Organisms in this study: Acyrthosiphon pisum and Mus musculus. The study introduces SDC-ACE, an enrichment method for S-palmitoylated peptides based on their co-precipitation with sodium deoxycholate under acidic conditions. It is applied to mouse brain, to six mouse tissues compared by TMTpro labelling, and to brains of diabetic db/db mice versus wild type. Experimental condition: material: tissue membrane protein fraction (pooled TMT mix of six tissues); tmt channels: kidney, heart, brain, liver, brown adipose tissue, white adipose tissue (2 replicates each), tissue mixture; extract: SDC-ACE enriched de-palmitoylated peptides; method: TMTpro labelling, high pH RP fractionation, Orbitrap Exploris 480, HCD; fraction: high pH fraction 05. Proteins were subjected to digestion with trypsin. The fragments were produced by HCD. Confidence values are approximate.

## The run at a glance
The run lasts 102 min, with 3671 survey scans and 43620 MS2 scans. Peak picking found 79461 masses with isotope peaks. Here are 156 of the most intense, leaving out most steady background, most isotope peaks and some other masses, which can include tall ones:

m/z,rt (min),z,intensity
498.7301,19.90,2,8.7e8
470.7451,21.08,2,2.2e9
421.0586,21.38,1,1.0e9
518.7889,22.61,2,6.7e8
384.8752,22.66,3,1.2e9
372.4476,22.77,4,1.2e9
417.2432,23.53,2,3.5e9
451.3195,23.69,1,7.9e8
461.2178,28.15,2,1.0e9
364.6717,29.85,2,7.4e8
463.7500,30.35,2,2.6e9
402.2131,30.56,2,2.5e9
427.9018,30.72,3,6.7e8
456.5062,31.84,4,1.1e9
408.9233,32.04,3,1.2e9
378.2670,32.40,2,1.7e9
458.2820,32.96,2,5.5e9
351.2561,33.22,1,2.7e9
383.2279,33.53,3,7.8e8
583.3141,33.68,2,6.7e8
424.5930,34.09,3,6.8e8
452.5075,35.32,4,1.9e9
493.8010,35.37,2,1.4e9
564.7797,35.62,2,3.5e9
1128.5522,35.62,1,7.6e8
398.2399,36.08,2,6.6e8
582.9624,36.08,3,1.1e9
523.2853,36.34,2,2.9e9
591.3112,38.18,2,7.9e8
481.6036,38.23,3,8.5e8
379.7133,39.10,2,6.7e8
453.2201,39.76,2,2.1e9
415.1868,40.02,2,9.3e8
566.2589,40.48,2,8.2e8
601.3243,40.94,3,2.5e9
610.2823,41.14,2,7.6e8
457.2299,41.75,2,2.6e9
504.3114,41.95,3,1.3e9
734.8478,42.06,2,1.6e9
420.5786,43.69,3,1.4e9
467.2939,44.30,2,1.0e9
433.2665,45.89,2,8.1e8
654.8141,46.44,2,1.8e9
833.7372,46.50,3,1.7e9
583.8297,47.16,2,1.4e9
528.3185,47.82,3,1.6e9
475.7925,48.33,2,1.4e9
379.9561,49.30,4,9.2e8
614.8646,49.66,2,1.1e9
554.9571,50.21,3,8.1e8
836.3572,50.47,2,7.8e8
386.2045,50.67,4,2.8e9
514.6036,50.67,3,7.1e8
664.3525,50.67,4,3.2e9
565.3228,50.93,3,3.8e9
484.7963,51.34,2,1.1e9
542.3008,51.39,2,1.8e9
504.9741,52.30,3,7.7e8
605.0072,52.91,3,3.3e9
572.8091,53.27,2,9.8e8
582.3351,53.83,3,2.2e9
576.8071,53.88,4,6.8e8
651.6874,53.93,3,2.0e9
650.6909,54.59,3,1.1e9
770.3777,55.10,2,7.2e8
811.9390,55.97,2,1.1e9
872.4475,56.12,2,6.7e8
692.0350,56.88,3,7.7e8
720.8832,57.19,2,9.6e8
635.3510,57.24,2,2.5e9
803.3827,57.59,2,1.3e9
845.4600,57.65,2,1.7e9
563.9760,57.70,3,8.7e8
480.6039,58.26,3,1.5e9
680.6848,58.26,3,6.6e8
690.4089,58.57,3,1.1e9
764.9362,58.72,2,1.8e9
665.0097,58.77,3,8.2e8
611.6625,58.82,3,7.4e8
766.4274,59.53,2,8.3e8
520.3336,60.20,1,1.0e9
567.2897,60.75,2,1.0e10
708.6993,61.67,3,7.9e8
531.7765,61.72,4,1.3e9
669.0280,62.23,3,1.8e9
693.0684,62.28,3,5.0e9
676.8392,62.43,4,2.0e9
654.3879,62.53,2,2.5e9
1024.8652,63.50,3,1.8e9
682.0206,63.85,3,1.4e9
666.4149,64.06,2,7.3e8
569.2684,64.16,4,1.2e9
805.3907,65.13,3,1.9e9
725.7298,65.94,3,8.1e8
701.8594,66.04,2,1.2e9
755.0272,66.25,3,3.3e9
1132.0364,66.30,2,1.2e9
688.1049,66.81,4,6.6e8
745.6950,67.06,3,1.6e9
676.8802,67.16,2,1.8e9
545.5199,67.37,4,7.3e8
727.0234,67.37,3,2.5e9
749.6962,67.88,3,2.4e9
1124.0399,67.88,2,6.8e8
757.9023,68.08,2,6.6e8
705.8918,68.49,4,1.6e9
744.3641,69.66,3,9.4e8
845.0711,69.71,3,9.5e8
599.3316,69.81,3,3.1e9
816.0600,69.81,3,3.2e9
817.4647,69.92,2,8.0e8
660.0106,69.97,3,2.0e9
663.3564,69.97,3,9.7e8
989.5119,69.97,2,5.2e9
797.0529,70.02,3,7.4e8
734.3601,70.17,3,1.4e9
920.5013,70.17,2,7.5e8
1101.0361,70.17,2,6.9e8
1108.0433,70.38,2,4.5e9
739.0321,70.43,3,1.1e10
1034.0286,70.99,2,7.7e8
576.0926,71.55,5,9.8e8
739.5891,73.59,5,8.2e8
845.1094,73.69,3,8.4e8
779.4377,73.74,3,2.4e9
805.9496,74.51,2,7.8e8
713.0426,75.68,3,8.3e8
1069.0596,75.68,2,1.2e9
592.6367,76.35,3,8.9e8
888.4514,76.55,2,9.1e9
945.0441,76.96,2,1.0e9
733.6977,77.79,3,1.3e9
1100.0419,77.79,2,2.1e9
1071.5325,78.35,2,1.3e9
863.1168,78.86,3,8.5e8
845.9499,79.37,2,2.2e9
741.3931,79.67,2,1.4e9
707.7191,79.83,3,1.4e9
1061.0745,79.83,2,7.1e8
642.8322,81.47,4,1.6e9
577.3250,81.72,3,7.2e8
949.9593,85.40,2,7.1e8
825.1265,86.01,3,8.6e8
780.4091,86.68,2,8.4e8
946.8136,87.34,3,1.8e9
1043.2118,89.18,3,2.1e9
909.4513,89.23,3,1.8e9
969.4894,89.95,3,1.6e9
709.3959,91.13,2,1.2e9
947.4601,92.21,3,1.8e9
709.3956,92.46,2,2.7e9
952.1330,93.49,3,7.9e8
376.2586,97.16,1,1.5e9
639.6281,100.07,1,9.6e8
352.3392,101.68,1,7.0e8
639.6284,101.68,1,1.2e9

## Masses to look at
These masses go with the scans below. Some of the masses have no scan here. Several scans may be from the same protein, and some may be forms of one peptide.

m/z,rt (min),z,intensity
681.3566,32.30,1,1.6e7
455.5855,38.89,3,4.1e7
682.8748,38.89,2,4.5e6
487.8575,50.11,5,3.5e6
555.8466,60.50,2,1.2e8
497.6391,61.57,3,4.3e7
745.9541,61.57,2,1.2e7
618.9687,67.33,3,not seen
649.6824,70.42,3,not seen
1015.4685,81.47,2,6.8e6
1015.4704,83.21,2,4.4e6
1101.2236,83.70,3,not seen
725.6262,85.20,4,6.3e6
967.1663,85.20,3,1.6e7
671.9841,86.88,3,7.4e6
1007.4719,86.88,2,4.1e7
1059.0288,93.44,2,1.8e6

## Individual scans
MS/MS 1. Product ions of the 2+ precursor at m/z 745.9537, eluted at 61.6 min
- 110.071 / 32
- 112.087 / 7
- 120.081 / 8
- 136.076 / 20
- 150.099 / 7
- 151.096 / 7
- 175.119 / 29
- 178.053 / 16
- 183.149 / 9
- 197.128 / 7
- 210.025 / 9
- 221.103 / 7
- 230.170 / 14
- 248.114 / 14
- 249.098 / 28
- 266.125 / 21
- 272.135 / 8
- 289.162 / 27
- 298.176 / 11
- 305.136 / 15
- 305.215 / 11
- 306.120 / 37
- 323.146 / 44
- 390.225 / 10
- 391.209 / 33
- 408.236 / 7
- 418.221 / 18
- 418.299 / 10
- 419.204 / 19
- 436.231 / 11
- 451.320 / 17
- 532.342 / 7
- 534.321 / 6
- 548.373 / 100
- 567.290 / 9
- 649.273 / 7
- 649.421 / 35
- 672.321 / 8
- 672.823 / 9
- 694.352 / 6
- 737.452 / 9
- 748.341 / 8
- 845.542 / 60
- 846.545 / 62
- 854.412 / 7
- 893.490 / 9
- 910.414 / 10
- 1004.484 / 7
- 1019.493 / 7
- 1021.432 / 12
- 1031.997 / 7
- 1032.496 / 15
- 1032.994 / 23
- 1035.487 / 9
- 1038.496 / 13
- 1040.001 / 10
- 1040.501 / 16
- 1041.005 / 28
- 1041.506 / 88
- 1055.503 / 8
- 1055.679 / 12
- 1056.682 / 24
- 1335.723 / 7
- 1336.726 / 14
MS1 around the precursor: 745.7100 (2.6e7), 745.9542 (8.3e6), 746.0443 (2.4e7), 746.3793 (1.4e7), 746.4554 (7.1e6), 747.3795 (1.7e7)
Peaks accounted for:
451.32  y1
548.37  y2
649.42  y3
845.54  y5
1055.68  y7
266.13  b2
323.15  b3
436.23  b4
248.11  b2-H2O
249.10  b2-NH3
305.14  b3-H2O
306.12  b3-NH3
418.22  b4-H2O
419.20  b4-NH3
408.24  a4
197.13  internal-PV
298.18  internal-PVT
110.07  Imm-H
305.22  cleaved tag
846.55  y5 isotope
Call: QHGIPIPVTPK[TMTpro]
Probability: 0.99
From: Argininosuccinate synthase (Ass1, P16460)

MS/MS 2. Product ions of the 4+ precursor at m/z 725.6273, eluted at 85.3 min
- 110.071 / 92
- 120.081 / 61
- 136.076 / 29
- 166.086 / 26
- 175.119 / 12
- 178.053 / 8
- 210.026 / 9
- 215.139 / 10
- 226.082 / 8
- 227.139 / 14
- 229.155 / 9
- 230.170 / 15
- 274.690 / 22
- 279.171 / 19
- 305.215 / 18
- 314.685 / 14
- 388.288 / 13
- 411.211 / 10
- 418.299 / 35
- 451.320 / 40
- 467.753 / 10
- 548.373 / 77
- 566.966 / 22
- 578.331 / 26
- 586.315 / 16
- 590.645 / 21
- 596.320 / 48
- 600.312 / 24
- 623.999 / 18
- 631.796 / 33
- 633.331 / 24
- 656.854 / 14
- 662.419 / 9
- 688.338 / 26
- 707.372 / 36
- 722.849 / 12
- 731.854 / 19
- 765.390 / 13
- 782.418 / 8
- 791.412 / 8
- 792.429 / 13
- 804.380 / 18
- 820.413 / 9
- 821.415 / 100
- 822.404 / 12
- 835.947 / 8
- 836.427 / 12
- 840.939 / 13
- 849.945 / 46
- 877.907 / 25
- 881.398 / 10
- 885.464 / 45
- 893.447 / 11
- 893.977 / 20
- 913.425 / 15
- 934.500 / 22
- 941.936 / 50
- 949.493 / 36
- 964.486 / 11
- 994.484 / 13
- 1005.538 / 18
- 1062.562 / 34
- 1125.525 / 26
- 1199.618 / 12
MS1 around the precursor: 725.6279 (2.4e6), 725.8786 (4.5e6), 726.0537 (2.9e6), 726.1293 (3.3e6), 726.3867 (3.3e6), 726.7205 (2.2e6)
Peaks accounted for:
451.32  y1
548.37  y2
274.69  y2++
662.42  y3
881.40  b5
994.48  b6
1125.53  b7
631.80  b8++
688.34  b9++
731.85  b10++
877.91  b12++
913.43  b13++
941.94  b14++
722.85  b10-H2O++
804.38  b11-H2O++
110.07  Imm-H
136.08  Imm-Y
305.22  cleaved tag
Call: [TMTpro]-SMDENLMHISYEAGILENPK[TMTpro]
Probability: 0.99
From: Argininosuccinate synthase (Ass1, P16460)

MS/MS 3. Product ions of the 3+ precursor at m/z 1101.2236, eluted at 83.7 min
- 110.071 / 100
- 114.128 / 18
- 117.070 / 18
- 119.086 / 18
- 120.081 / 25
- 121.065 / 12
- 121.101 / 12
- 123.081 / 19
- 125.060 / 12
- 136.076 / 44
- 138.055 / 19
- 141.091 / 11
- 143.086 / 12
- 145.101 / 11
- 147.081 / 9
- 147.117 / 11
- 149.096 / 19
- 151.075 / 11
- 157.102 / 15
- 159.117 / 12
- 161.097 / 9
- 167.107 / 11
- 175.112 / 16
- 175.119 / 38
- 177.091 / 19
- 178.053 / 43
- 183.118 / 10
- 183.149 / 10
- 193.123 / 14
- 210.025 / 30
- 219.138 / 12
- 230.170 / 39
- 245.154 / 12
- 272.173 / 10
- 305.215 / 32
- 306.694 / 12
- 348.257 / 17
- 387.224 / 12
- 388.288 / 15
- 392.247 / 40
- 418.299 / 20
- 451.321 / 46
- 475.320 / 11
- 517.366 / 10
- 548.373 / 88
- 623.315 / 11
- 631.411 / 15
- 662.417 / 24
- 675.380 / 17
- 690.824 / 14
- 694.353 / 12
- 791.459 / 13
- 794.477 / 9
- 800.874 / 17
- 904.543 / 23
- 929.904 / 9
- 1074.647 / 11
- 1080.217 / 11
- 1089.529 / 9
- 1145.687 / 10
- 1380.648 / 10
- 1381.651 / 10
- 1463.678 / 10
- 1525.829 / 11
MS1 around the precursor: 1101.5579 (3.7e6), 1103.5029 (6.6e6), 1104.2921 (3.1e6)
Compared with scan 2, the neutral mass is about 402.17 Da heavier. Shared peaks include scan 2's y1, y2 and y3.
Peaks accounted for:
451.32  y1
548.37  y2
662.42  y3
791.46  y4
904.54  y5
1074.65  y7
1145.69  y8
392.25  b1
675.38  b3
1380.65  b9
387.22  y4-H2O++
1463.68  b10-CH4SO
110.07  Imm-H
136.08  Imm-Y
305.22  cleaved tag
1381.65  b9 isotope
Call: [TMTpro]-SPWSM[Oxidation]DENLM[Oxidation]HISYEAGILENPK[TMTpro]
Probability: 0.90
From: Argininosuccinate synthase (Ass1, P16460)

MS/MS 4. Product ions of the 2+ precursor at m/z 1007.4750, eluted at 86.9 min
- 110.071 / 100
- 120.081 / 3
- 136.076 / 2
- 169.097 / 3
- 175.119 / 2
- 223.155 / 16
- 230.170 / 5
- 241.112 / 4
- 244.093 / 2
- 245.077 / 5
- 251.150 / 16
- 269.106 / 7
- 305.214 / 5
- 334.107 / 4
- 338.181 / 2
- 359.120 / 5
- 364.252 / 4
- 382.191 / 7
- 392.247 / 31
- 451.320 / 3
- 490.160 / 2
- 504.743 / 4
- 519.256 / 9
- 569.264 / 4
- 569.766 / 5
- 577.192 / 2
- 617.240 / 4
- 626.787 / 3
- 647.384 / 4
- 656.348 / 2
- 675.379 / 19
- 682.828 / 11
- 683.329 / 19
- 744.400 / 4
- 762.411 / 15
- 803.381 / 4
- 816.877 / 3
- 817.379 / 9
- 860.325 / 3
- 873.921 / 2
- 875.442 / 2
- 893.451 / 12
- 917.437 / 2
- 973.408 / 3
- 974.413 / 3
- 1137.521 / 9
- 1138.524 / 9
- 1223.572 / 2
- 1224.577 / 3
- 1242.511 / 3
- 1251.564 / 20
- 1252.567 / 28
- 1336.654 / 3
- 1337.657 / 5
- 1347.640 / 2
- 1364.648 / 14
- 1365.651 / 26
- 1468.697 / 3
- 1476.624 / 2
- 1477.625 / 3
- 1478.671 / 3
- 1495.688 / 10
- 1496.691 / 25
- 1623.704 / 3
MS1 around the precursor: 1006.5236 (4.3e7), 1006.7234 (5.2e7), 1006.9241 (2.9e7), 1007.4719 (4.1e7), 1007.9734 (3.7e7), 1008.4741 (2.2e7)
Peaks accounted for:
519.26  y4
392.25  b1
675.38  b3
762.41  b4
893.45  b5
1137.52  b7
1251.56  b8
1364.65  b9
1495.69  b10
816.88  b11++
744.40  b4-H2O
875.44  b5-H2O
1478.67  b10-NH3
364.25  a1
647.38  a3
1223.57  a8
1336.65  a9
223.16  internal-HI-CO
241.11  internal-MH-CO
244.09  internal-EN
245.08  internal-DE
251.15  internal-HI
269.11  internal-MH
334.11  internal-SMD
338.18  internal-HIS
359.12  internal-DEN
382.19  internal-LMH
490.16  internal-MDEN
617.24  internal-PWSMD
110.07  Imm-H
136.08  Imm-Y
305.21  cleaved tag
1138.52  b7 isotope
1252.57  b8 isotope
1337.66  a9 isotope
Call: [TMTpro]-SPWSMDENLMHISY
Probability: 0.99
From: Argininosuccinate synthase (Ass1, P16460)

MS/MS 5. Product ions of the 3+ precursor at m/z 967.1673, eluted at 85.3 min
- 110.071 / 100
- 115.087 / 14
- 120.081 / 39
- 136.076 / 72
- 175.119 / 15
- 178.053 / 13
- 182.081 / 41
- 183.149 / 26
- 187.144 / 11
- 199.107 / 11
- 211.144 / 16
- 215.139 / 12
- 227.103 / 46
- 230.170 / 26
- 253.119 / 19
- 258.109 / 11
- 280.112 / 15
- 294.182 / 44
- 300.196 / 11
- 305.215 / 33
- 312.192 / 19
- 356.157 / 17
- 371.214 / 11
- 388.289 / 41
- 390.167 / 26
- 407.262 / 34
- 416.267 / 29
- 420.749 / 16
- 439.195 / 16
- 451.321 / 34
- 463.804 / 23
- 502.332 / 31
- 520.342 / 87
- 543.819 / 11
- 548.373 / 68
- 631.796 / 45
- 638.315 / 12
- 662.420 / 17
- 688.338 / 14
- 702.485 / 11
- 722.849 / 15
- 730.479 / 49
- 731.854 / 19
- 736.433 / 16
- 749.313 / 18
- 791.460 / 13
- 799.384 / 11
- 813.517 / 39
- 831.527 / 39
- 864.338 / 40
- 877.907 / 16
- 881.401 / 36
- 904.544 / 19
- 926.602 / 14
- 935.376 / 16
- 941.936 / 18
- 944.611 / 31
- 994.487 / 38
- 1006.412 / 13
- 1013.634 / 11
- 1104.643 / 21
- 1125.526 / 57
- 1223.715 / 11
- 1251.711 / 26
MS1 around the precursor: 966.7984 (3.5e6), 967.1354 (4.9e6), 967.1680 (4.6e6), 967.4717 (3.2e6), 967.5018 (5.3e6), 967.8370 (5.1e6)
The same neutral mass as scan 2, in a different charge state and at about the same time. Shared peaks include scan 2's b8++, b9++, b10++, b12++, b14++, y1, y2 and y3.
Peaks accounted for:
451.32  y1
548.37  y2
662.42  y3
791.46  y4
904.54  y5
638.32  b3
881.40  b5
994.49  b6
1125.53  b7
631.80  b8++
688.34  b9++
731.85  b10++
877.91  b12++
941.94  b14++
722.85  b10-H2O++
258.11  internal-EAG
110.07  Imm-H
136.08  Imm-Y
305.22  cleaved tag
Call: [TMTpro]-SMDENLMHISYEAGILENPK[TMTpro]
Probability: 0.99
From: Argininosuccinate synthase (Ass1, P16460)

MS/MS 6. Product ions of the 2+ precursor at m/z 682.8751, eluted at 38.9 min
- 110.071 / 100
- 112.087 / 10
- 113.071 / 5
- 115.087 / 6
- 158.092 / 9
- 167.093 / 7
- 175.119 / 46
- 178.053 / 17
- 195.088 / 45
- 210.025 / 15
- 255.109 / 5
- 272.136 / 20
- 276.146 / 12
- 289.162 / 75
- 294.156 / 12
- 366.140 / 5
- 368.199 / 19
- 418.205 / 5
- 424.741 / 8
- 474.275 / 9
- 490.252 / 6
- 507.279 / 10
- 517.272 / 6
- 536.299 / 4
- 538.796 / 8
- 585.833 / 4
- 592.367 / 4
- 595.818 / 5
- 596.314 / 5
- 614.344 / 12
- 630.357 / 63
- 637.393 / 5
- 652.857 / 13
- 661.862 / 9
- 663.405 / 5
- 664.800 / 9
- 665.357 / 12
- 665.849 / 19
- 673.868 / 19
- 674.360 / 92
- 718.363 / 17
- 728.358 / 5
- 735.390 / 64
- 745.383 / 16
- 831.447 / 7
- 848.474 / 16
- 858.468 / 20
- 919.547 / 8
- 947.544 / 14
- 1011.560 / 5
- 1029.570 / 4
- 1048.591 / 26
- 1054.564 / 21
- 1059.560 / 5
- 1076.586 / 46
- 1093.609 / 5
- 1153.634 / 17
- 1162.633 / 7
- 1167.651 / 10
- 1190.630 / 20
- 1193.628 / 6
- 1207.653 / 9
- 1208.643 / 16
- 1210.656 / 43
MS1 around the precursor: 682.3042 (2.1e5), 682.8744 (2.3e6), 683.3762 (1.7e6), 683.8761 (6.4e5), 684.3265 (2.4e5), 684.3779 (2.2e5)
Peaks accounted for:
175.12  y1
289.16  y2
418.21  y3
517.27  y4
630.36  y5
745.38  y6
858.47  y7
536.30  y9++
585.83  y10++
614.34  y11++
195.09  b2
294.16  b3
507.28  b5
735.39  b7
368.20  b7++
848.47  b8
424.74  b8++
947.54  b9
474.28  b9++
1076.59  b10
538.80  b10++
1190.63  b11
595.82  b11++
158.09  y1-NH3
272.14  y2-NH3
728.36  y6-NH3
1054.56  y9-NH3
1153.63  y10-NH3
1210.66  y11-NH3
276.15  b3-H2O
490.25  b5-NH3
718.36  b7-NH3
831.45  b8-NH3
1059.56  b10-NH3
167.09  a2
919.55  a9
1048.59  a10
1162.63  a11
673.87  parent-H2O++
674.36  parent-NH3++
110.07  Imm-H
112.09  Imm-R-NH3
Call: HGVGRIDIVENR
Probability: 0.99
From: Argininosuccinate synthase (Ass1, P16460)

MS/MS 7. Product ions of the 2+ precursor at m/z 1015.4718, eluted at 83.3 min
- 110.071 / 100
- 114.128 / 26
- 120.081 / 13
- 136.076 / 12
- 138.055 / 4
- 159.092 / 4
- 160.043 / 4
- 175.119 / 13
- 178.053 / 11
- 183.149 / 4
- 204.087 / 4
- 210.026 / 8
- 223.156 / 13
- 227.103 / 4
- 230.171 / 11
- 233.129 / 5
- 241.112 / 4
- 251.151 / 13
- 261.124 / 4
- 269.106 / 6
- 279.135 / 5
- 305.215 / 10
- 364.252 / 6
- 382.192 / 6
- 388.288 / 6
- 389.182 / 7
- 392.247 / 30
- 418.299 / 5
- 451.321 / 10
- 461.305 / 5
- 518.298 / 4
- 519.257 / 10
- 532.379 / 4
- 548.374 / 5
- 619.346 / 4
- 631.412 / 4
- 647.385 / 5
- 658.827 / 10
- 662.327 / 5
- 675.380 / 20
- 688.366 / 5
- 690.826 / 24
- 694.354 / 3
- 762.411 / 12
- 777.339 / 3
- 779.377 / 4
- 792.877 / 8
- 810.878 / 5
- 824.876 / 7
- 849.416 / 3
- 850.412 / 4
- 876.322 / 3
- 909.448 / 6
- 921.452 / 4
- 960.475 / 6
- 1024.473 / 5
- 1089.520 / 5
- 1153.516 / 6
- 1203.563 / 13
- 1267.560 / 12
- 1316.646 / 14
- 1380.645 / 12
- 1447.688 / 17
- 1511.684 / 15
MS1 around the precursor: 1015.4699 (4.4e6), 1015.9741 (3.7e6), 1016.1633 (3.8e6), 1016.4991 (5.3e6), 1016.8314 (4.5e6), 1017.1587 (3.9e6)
Compared with scan 4, the neutral mass is about 15.99 Da heavier. Recurring here: that scan's b1, b3, b4 and y4. Shifted by that mass: scan 4's b5 to 909.45, b7 to 1153.52, b8 to 1267.56, b9 to 1380.65, b10 to 1511.68.
Peaks accounted for:
519.26  y4
392.25  b1
675.38  b3
762.41  b4
909.45  b5
1024.47  b6
1153.52  b7
1267.56  b8
1380.65  b9
1511.68  b10
824.88  b11++
960.48  b6-CH4SO
1089.52  b7-CH4SO
1203.56  b8-CH4SO
1316.65  b9-CH4SO
1447.69  b10-CH4SO
364.25  a1
461.31  a2
647.39  a3
223.16  internal-HI-CO
241.11  internal-MH-CO
251.15  internal-HI
269.11  internal-MH
382.19  internal-LMH
110.07  Imm-H
136.08  Imm-Y
159.09  Imm-W
305.22  cleaved tag
Call: [TMTpro]-SPWSM[Oxidation]DENLMHISY
Probability: 0.99
From: Argininosuccinate synthase (Ass1, P16460)

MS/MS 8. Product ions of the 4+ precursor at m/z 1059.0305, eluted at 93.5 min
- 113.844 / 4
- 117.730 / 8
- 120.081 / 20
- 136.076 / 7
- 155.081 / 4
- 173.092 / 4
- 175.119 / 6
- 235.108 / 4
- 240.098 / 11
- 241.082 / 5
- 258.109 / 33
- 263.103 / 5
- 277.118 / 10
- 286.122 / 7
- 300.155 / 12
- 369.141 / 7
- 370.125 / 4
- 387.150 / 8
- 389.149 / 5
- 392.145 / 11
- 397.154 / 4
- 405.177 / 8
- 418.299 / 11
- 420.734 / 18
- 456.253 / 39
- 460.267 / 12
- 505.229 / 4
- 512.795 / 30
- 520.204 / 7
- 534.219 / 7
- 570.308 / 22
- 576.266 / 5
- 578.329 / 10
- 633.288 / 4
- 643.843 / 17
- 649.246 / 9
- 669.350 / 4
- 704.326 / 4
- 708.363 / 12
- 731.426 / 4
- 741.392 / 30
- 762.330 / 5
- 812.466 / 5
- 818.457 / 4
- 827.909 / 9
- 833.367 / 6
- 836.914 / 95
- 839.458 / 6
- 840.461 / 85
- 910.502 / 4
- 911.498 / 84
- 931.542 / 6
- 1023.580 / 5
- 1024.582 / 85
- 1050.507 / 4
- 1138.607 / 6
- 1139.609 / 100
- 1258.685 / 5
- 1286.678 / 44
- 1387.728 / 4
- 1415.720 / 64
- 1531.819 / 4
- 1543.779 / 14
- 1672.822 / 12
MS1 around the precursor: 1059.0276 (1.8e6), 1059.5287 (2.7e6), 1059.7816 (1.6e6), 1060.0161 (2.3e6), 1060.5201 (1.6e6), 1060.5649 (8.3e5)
Peaks accounted for:
175.12  y1
1531.82  y14
731.43  b4
818.46  b5
931.54  b6
812.47  y7-H2O
120.08  Imm-F
136.08  Imm-Y
Call: [TMTpro]-ESPLSLYNEELVSMNVQGDYEPIDATGFIN[Deamidated]INSLR
Probability: 0.10
Alternative assignments: [TMTpro]-ESPLSLYNEELVSMN[Deamidated]VQGDYEPIDATGFININSLR (0.05); [TMTpro]-ESPLSLYNEELVSMNVQGDYEPIDATGFININ[Deamidated]SLR (0.05); [TMTpro]-ESPLSLYNEELVSMNVQGDYEPIDATGFININSLR isolated at M+1 (0.05); other (0.75)
From: Argininosuccinate synthase (Ass1, P16460), if the peptide is right

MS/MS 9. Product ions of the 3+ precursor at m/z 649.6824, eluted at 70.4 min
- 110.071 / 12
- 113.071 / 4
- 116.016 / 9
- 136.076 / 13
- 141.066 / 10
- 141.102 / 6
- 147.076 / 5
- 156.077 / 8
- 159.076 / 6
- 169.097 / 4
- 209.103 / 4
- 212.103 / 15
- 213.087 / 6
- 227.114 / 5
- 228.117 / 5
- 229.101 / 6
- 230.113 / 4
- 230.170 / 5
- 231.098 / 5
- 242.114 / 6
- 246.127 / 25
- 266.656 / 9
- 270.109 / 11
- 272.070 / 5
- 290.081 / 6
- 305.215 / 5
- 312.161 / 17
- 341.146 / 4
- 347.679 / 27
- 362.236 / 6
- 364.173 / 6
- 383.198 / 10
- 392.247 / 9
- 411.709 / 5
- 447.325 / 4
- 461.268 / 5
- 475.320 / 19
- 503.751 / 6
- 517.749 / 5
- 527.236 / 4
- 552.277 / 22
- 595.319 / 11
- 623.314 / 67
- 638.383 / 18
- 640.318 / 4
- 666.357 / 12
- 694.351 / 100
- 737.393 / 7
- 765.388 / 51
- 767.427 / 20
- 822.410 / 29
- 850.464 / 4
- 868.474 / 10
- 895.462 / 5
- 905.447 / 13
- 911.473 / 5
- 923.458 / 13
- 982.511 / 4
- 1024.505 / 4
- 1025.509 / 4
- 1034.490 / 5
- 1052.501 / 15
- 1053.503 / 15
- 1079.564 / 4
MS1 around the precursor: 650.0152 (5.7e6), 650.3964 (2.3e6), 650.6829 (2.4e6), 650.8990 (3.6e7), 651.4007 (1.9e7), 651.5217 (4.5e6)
Peaks accounted for:
156.08  y1
227.11  y2
364.17  y3
527.24  y4
640.32  y5
911.47  y8
982.51  y9
1079.56  y10
362.24  b1
475.32  b2
638.38  b3
767.43  b4
868.47  b5
209.10  y2-H2O
850.46  b5-H2O
447.33  a2
110.07  Imm-H
136.08  Imm-Y
305.22  cleaved tag
Call: [TMTpro]-GIYETPAGTILYHAH
Probability: 0.99
From: Argininosuccinate synthase (Ass1, P16460)

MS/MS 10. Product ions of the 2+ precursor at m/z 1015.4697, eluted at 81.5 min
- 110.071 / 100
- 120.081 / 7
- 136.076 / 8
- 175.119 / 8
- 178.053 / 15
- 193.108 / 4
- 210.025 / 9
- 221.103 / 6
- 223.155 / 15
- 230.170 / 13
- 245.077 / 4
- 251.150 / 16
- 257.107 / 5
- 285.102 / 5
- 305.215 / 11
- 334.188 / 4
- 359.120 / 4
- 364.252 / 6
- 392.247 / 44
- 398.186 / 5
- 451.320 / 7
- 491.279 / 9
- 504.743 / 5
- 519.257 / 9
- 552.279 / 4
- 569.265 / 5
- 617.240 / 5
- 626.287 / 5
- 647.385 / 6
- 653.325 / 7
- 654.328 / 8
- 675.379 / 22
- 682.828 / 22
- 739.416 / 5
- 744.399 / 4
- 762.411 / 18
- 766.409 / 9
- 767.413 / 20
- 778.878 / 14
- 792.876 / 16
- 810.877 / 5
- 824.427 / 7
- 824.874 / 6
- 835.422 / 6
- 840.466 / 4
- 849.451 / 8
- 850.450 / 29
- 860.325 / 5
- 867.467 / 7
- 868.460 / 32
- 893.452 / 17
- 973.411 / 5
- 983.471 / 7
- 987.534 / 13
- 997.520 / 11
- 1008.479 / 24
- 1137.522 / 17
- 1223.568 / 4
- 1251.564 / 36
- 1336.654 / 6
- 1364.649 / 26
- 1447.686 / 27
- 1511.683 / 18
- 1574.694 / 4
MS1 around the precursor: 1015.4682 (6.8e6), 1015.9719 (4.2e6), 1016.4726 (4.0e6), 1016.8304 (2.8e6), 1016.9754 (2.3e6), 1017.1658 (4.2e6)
The same precursor as scan 7, but 2 min earlier. A modification may sit on another residue here, which would move the fragments between the two sites. Shared peaks include scan 7's b1, b3, b4, b10, b11++ and y4.
Peaks accounted for:
519.26  y4
392.25  b1
675.38  b3
762.41  b4
893.45  b5
1008.48  b6
1137.52  b7
1251.56  b8
1364.65  b9
1511.68  b10
824.87  b11++
1574.69  y13-CH4SO
744.40  b4-H2O
1447.69  b10-CH4SO
364.25  a1
647.39  a3
1223.57  a8
1336.65  a9
983.47  parent-CH4SO++
223.16  internal-HI-CO
245.08  internal-DE
251.15  internal-HI
257.11  internal-M[Oxidation]H-CO
285.10  internal-M[Oxidation]H
359.12  internal-DEN
398.19  internal-LM[Oxidation]H
617.24  internal-PWSMD
110.07  Imm-H
136.08  Imm-Y
305.22  cleaved tag
Call: [TMTpro]-SPWSMDENLM[Oxidation]HISY
Probability: 0.99
From: Argininosuccinate synthase (Ass1, P16460)

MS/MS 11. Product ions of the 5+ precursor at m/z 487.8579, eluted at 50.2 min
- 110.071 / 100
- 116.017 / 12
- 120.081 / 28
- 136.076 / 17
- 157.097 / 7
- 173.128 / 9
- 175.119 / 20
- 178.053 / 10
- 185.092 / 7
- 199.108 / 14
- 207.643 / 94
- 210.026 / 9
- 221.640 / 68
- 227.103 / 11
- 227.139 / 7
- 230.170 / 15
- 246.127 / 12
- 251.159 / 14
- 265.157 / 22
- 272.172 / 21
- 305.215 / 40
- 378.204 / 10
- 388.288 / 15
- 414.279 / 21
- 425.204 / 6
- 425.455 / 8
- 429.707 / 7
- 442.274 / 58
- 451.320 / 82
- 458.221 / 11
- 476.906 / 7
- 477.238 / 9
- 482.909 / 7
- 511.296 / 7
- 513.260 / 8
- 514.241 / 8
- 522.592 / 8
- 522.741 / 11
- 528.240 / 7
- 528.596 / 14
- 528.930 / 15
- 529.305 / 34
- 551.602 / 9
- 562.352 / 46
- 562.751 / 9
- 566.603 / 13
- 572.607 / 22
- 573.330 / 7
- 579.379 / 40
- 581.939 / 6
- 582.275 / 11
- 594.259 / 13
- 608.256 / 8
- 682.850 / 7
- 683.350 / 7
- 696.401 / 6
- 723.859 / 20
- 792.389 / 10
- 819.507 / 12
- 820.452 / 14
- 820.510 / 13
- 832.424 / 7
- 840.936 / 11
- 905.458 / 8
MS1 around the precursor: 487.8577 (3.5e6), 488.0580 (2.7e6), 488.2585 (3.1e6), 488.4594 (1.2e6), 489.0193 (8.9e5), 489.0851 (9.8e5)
Peaks accounted for:
451.32  y1
579.38  y2
573.33  y6++
696.40  y8++
840.94  y10++
905.46  y11++
442.27  b1
221.64  b1++
529.31  b2
265.16  b2++
378.20  b4++
458.22  b5++
522.74  b6++
723.86  b9++
482.91  b9+++
792.39  b10++
528.60  b10+++
581.94  b11+++
562.35  y2-NH3
832.42  y10-NH3++
511.30  b2-H2O
414.28  a1
157.10  internal-SP-CO
185.09  internal-SP
199.11  internal-PE-CO
227.10  internal-PE
110.07  Imm-H
120.08  Imm-F
305.22  cleaved tag
528.93  b10+++ isotope
582.28  b11+++ isotope
Call: [TMTpro]-HSPEC[Carbamidomethyl]EFVRHC[Carbamidomethyl]IQK[TMTpro]
Probability: 0.99
From: Argininosuccinate synthase (Ass1, P16460)

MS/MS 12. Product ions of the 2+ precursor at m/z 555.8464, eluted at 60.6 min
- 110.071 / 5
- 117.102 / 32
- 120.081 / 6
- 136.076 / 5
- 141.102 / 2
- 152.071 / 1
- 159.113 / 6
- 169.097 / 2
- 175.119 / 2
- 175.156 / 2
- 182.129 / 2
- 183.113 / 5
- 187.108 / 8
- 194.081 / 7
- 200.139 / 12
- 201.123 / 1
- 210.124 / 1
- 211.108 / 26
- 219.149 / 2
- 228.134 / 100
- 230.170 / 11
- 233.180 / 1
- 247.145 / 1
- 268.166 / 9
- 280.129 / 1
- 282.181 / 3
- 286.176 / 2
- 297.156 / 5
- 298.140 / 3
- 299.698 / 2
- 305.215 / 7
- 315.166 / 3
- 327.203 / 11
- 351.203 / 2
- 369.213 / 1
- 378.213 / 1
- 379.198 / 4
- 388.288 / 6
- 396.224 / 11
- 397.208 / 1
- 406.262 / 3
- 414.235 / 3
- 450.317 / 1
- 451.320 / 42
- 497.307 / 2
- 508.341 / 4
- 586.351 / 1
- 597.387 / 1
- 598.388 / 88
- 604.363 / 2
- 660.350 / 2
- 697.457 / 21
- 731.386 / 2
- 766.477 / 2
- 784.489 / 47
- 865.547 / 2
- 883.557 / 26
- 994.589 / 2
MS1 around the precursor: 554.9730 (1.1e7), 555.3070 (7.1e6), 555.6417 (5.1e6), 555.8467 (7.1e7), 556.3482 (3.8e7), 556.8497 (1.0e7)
Peaks accounted for:
451.32  y1
598.39  y2
697.46  y3
784.49  y4
883.56  y5
228.13  b2
327.20  b3
414.24  b4
766.48  y4-H2O
865.55  y5-H2O
994.59  y6-NH3
497.31  y6-H2O++
210.12  b2-H2O
211.11  b2-NH3
396.22  b4-H2O
397.21  b4-NH3
200.14  a2
159.11  internal-VS-CO
169.10  internal-VS-H2O
187.11  internal-VS
219.15  internal-VF-CO
247.15  internal-VF
268.17  internal-VSV-H2O
286.18  internal-VSV
297.16  internal-QVS-H2O
315.17  internal-QVS
120.08  Imm-F
305.22  cleaved tag
Call: VQVSVFK[TMTpro]
Probability: 0.99
From: Argininosuccinate synthase (Ass1, P16460)

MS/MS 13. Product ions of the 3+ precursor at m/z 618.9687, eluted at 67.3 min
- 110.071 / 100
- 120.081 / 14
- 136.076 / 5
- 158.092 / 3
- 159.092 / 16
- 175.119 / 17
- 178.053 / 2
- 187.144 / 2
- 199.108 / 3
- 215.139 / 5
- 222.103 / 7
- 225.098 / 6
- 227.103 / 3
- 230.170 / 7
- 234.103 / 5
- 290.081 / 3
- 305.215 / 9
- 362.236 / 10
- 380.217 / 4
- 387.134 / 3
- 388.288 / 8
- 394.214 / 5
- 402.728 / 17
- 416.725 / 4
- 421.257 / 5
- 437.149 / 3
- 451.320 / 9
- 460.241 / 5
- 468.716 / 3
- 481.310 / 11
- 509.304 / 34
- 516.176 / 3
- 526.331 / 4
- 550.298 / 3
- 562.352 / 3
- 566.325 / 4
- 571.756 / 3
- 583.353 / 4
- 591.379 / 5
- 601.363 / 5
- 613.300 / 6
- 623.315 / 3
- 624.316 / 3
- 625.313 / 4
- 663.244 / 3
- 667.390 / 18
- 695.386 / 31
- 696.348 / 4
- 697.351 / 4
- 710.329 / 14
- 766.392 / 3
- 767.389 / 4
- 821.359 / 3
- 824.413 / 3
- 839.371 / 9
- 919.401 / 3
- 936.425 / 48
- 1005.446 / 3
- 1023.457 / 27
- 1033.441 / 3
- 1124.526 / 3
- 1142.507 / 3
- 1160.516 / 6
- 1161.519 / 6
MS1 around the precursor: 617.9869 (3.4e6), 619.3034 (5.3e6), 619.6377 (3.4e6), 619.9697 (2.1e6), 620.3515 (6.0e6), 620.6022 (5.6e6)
Peaks accounted for:
175.12  y1
421.26  y3
550.30  y4
710.33  y5
839.37  y6
936.43  y7
468.72  y7++
1023.46  y8
1160.52  y9
362.24  b1
509.30  b2
695.39  b3
416.73  b4++
460.24  b5++
158.09  y1-NH3
821.36  y6-H2O
919.40  y7-NH3
1005.45  y8-H2O
1142.51  y9-H2O
571.76  y9-H2O++
481.31  a2
667.39  a3
613.30  parent-NH3+++
199.11  internal-PE-CO
225.10  internal-HS
227.10  internal-PE
290.08  internal-EC[Carbamidomethyl]
387.13  internal-PEC[Carbamidomethyl]
437.15  internal-C[Carbamidomethyl]EF
516.18  internal-PEC[Carbamidomethyl]E
663.24  internal-PEC[Carbamidomethyl]EF
110.07  Imm-H
120.08  Imm-F
159.09  Imm-W
305.22  cleaved tag
1161.52  y9 isotope
Call: [TMTpro]-GFWHSPEC[Carbamidomethyl]EFVR
Probability: 0.99
From: Argininosuccinate synthase (Ass1, P16460)

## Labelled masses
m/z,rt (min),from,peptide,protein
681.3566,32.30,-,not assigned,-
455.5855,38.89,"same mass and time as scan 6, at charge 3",HGVGRIDIVENR,Ass1
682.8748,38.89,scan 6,HGVGRIDIVENR,Ass1
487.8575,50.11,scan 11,[TMTpro]-HSPEC[Carbamidomethyl]EFVRHC[Carbamidomethyl]IQK[TMTpro],Ass1
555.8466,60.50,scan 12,VQVSVFK[TMTpro],Ass1
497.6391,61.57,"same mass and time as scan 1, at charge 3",QHGIPIPVTPK[TMTpro],Ass1
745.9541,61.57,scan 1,QHGIPIPVTPK[TMTpro],Ass1
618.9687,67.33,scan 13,[TMTpro]-GFWHSPEC[Carbamidomethyl]EFVR,Ass1
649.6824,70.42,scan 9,[TMTpro]-GIYETPAGTILYHAH,Ass1
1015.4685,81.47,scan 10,[TMTpro]-SPWSMDENLM[Oxidation]HISY,Ass1
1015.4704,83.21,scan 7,[TMTpro]-SPWSM[Oxidation]DENLMHISY,Ass1
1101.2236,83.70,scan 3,[TMTpro]-SPWSM[Oxidation]DENLM[Oxidation]HISYEAGILENPK[TMTpro],Ass1
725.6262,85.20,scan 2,[TMTpro]-SMDENLMHISYEAGILENPK[TMTpro],Ass1
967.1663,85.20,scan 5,[TMTpro]-SMDENLMHISYEAGILENPK[TMTpro],Ass1
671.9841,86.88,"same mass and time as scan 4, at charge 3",[TMTpro]-SPWSMDENLMHISY,Ass1
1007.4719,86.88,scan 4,[TMTpro]-SPWSMDENLMHISY,Ass1
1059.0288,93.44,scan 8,[TMTpro]-ESPLSLYNEELVSMNVQGDYEPIDATGFIN[Deamidated]INSLR (only a guess),"Ass1, if the peptide is right"

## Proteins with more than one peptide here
- Scans 1, 2, 3, 4, 5, 6, 7, 9, 10, 11, 12 and 13: 9 peptides of Argininosuccinate synthase (Ass1, P16460). These scans cover residues 166-199, 261-272, 280-294, 324-340 and 349-355 of its 412 residues. Scan 8 may belong here too.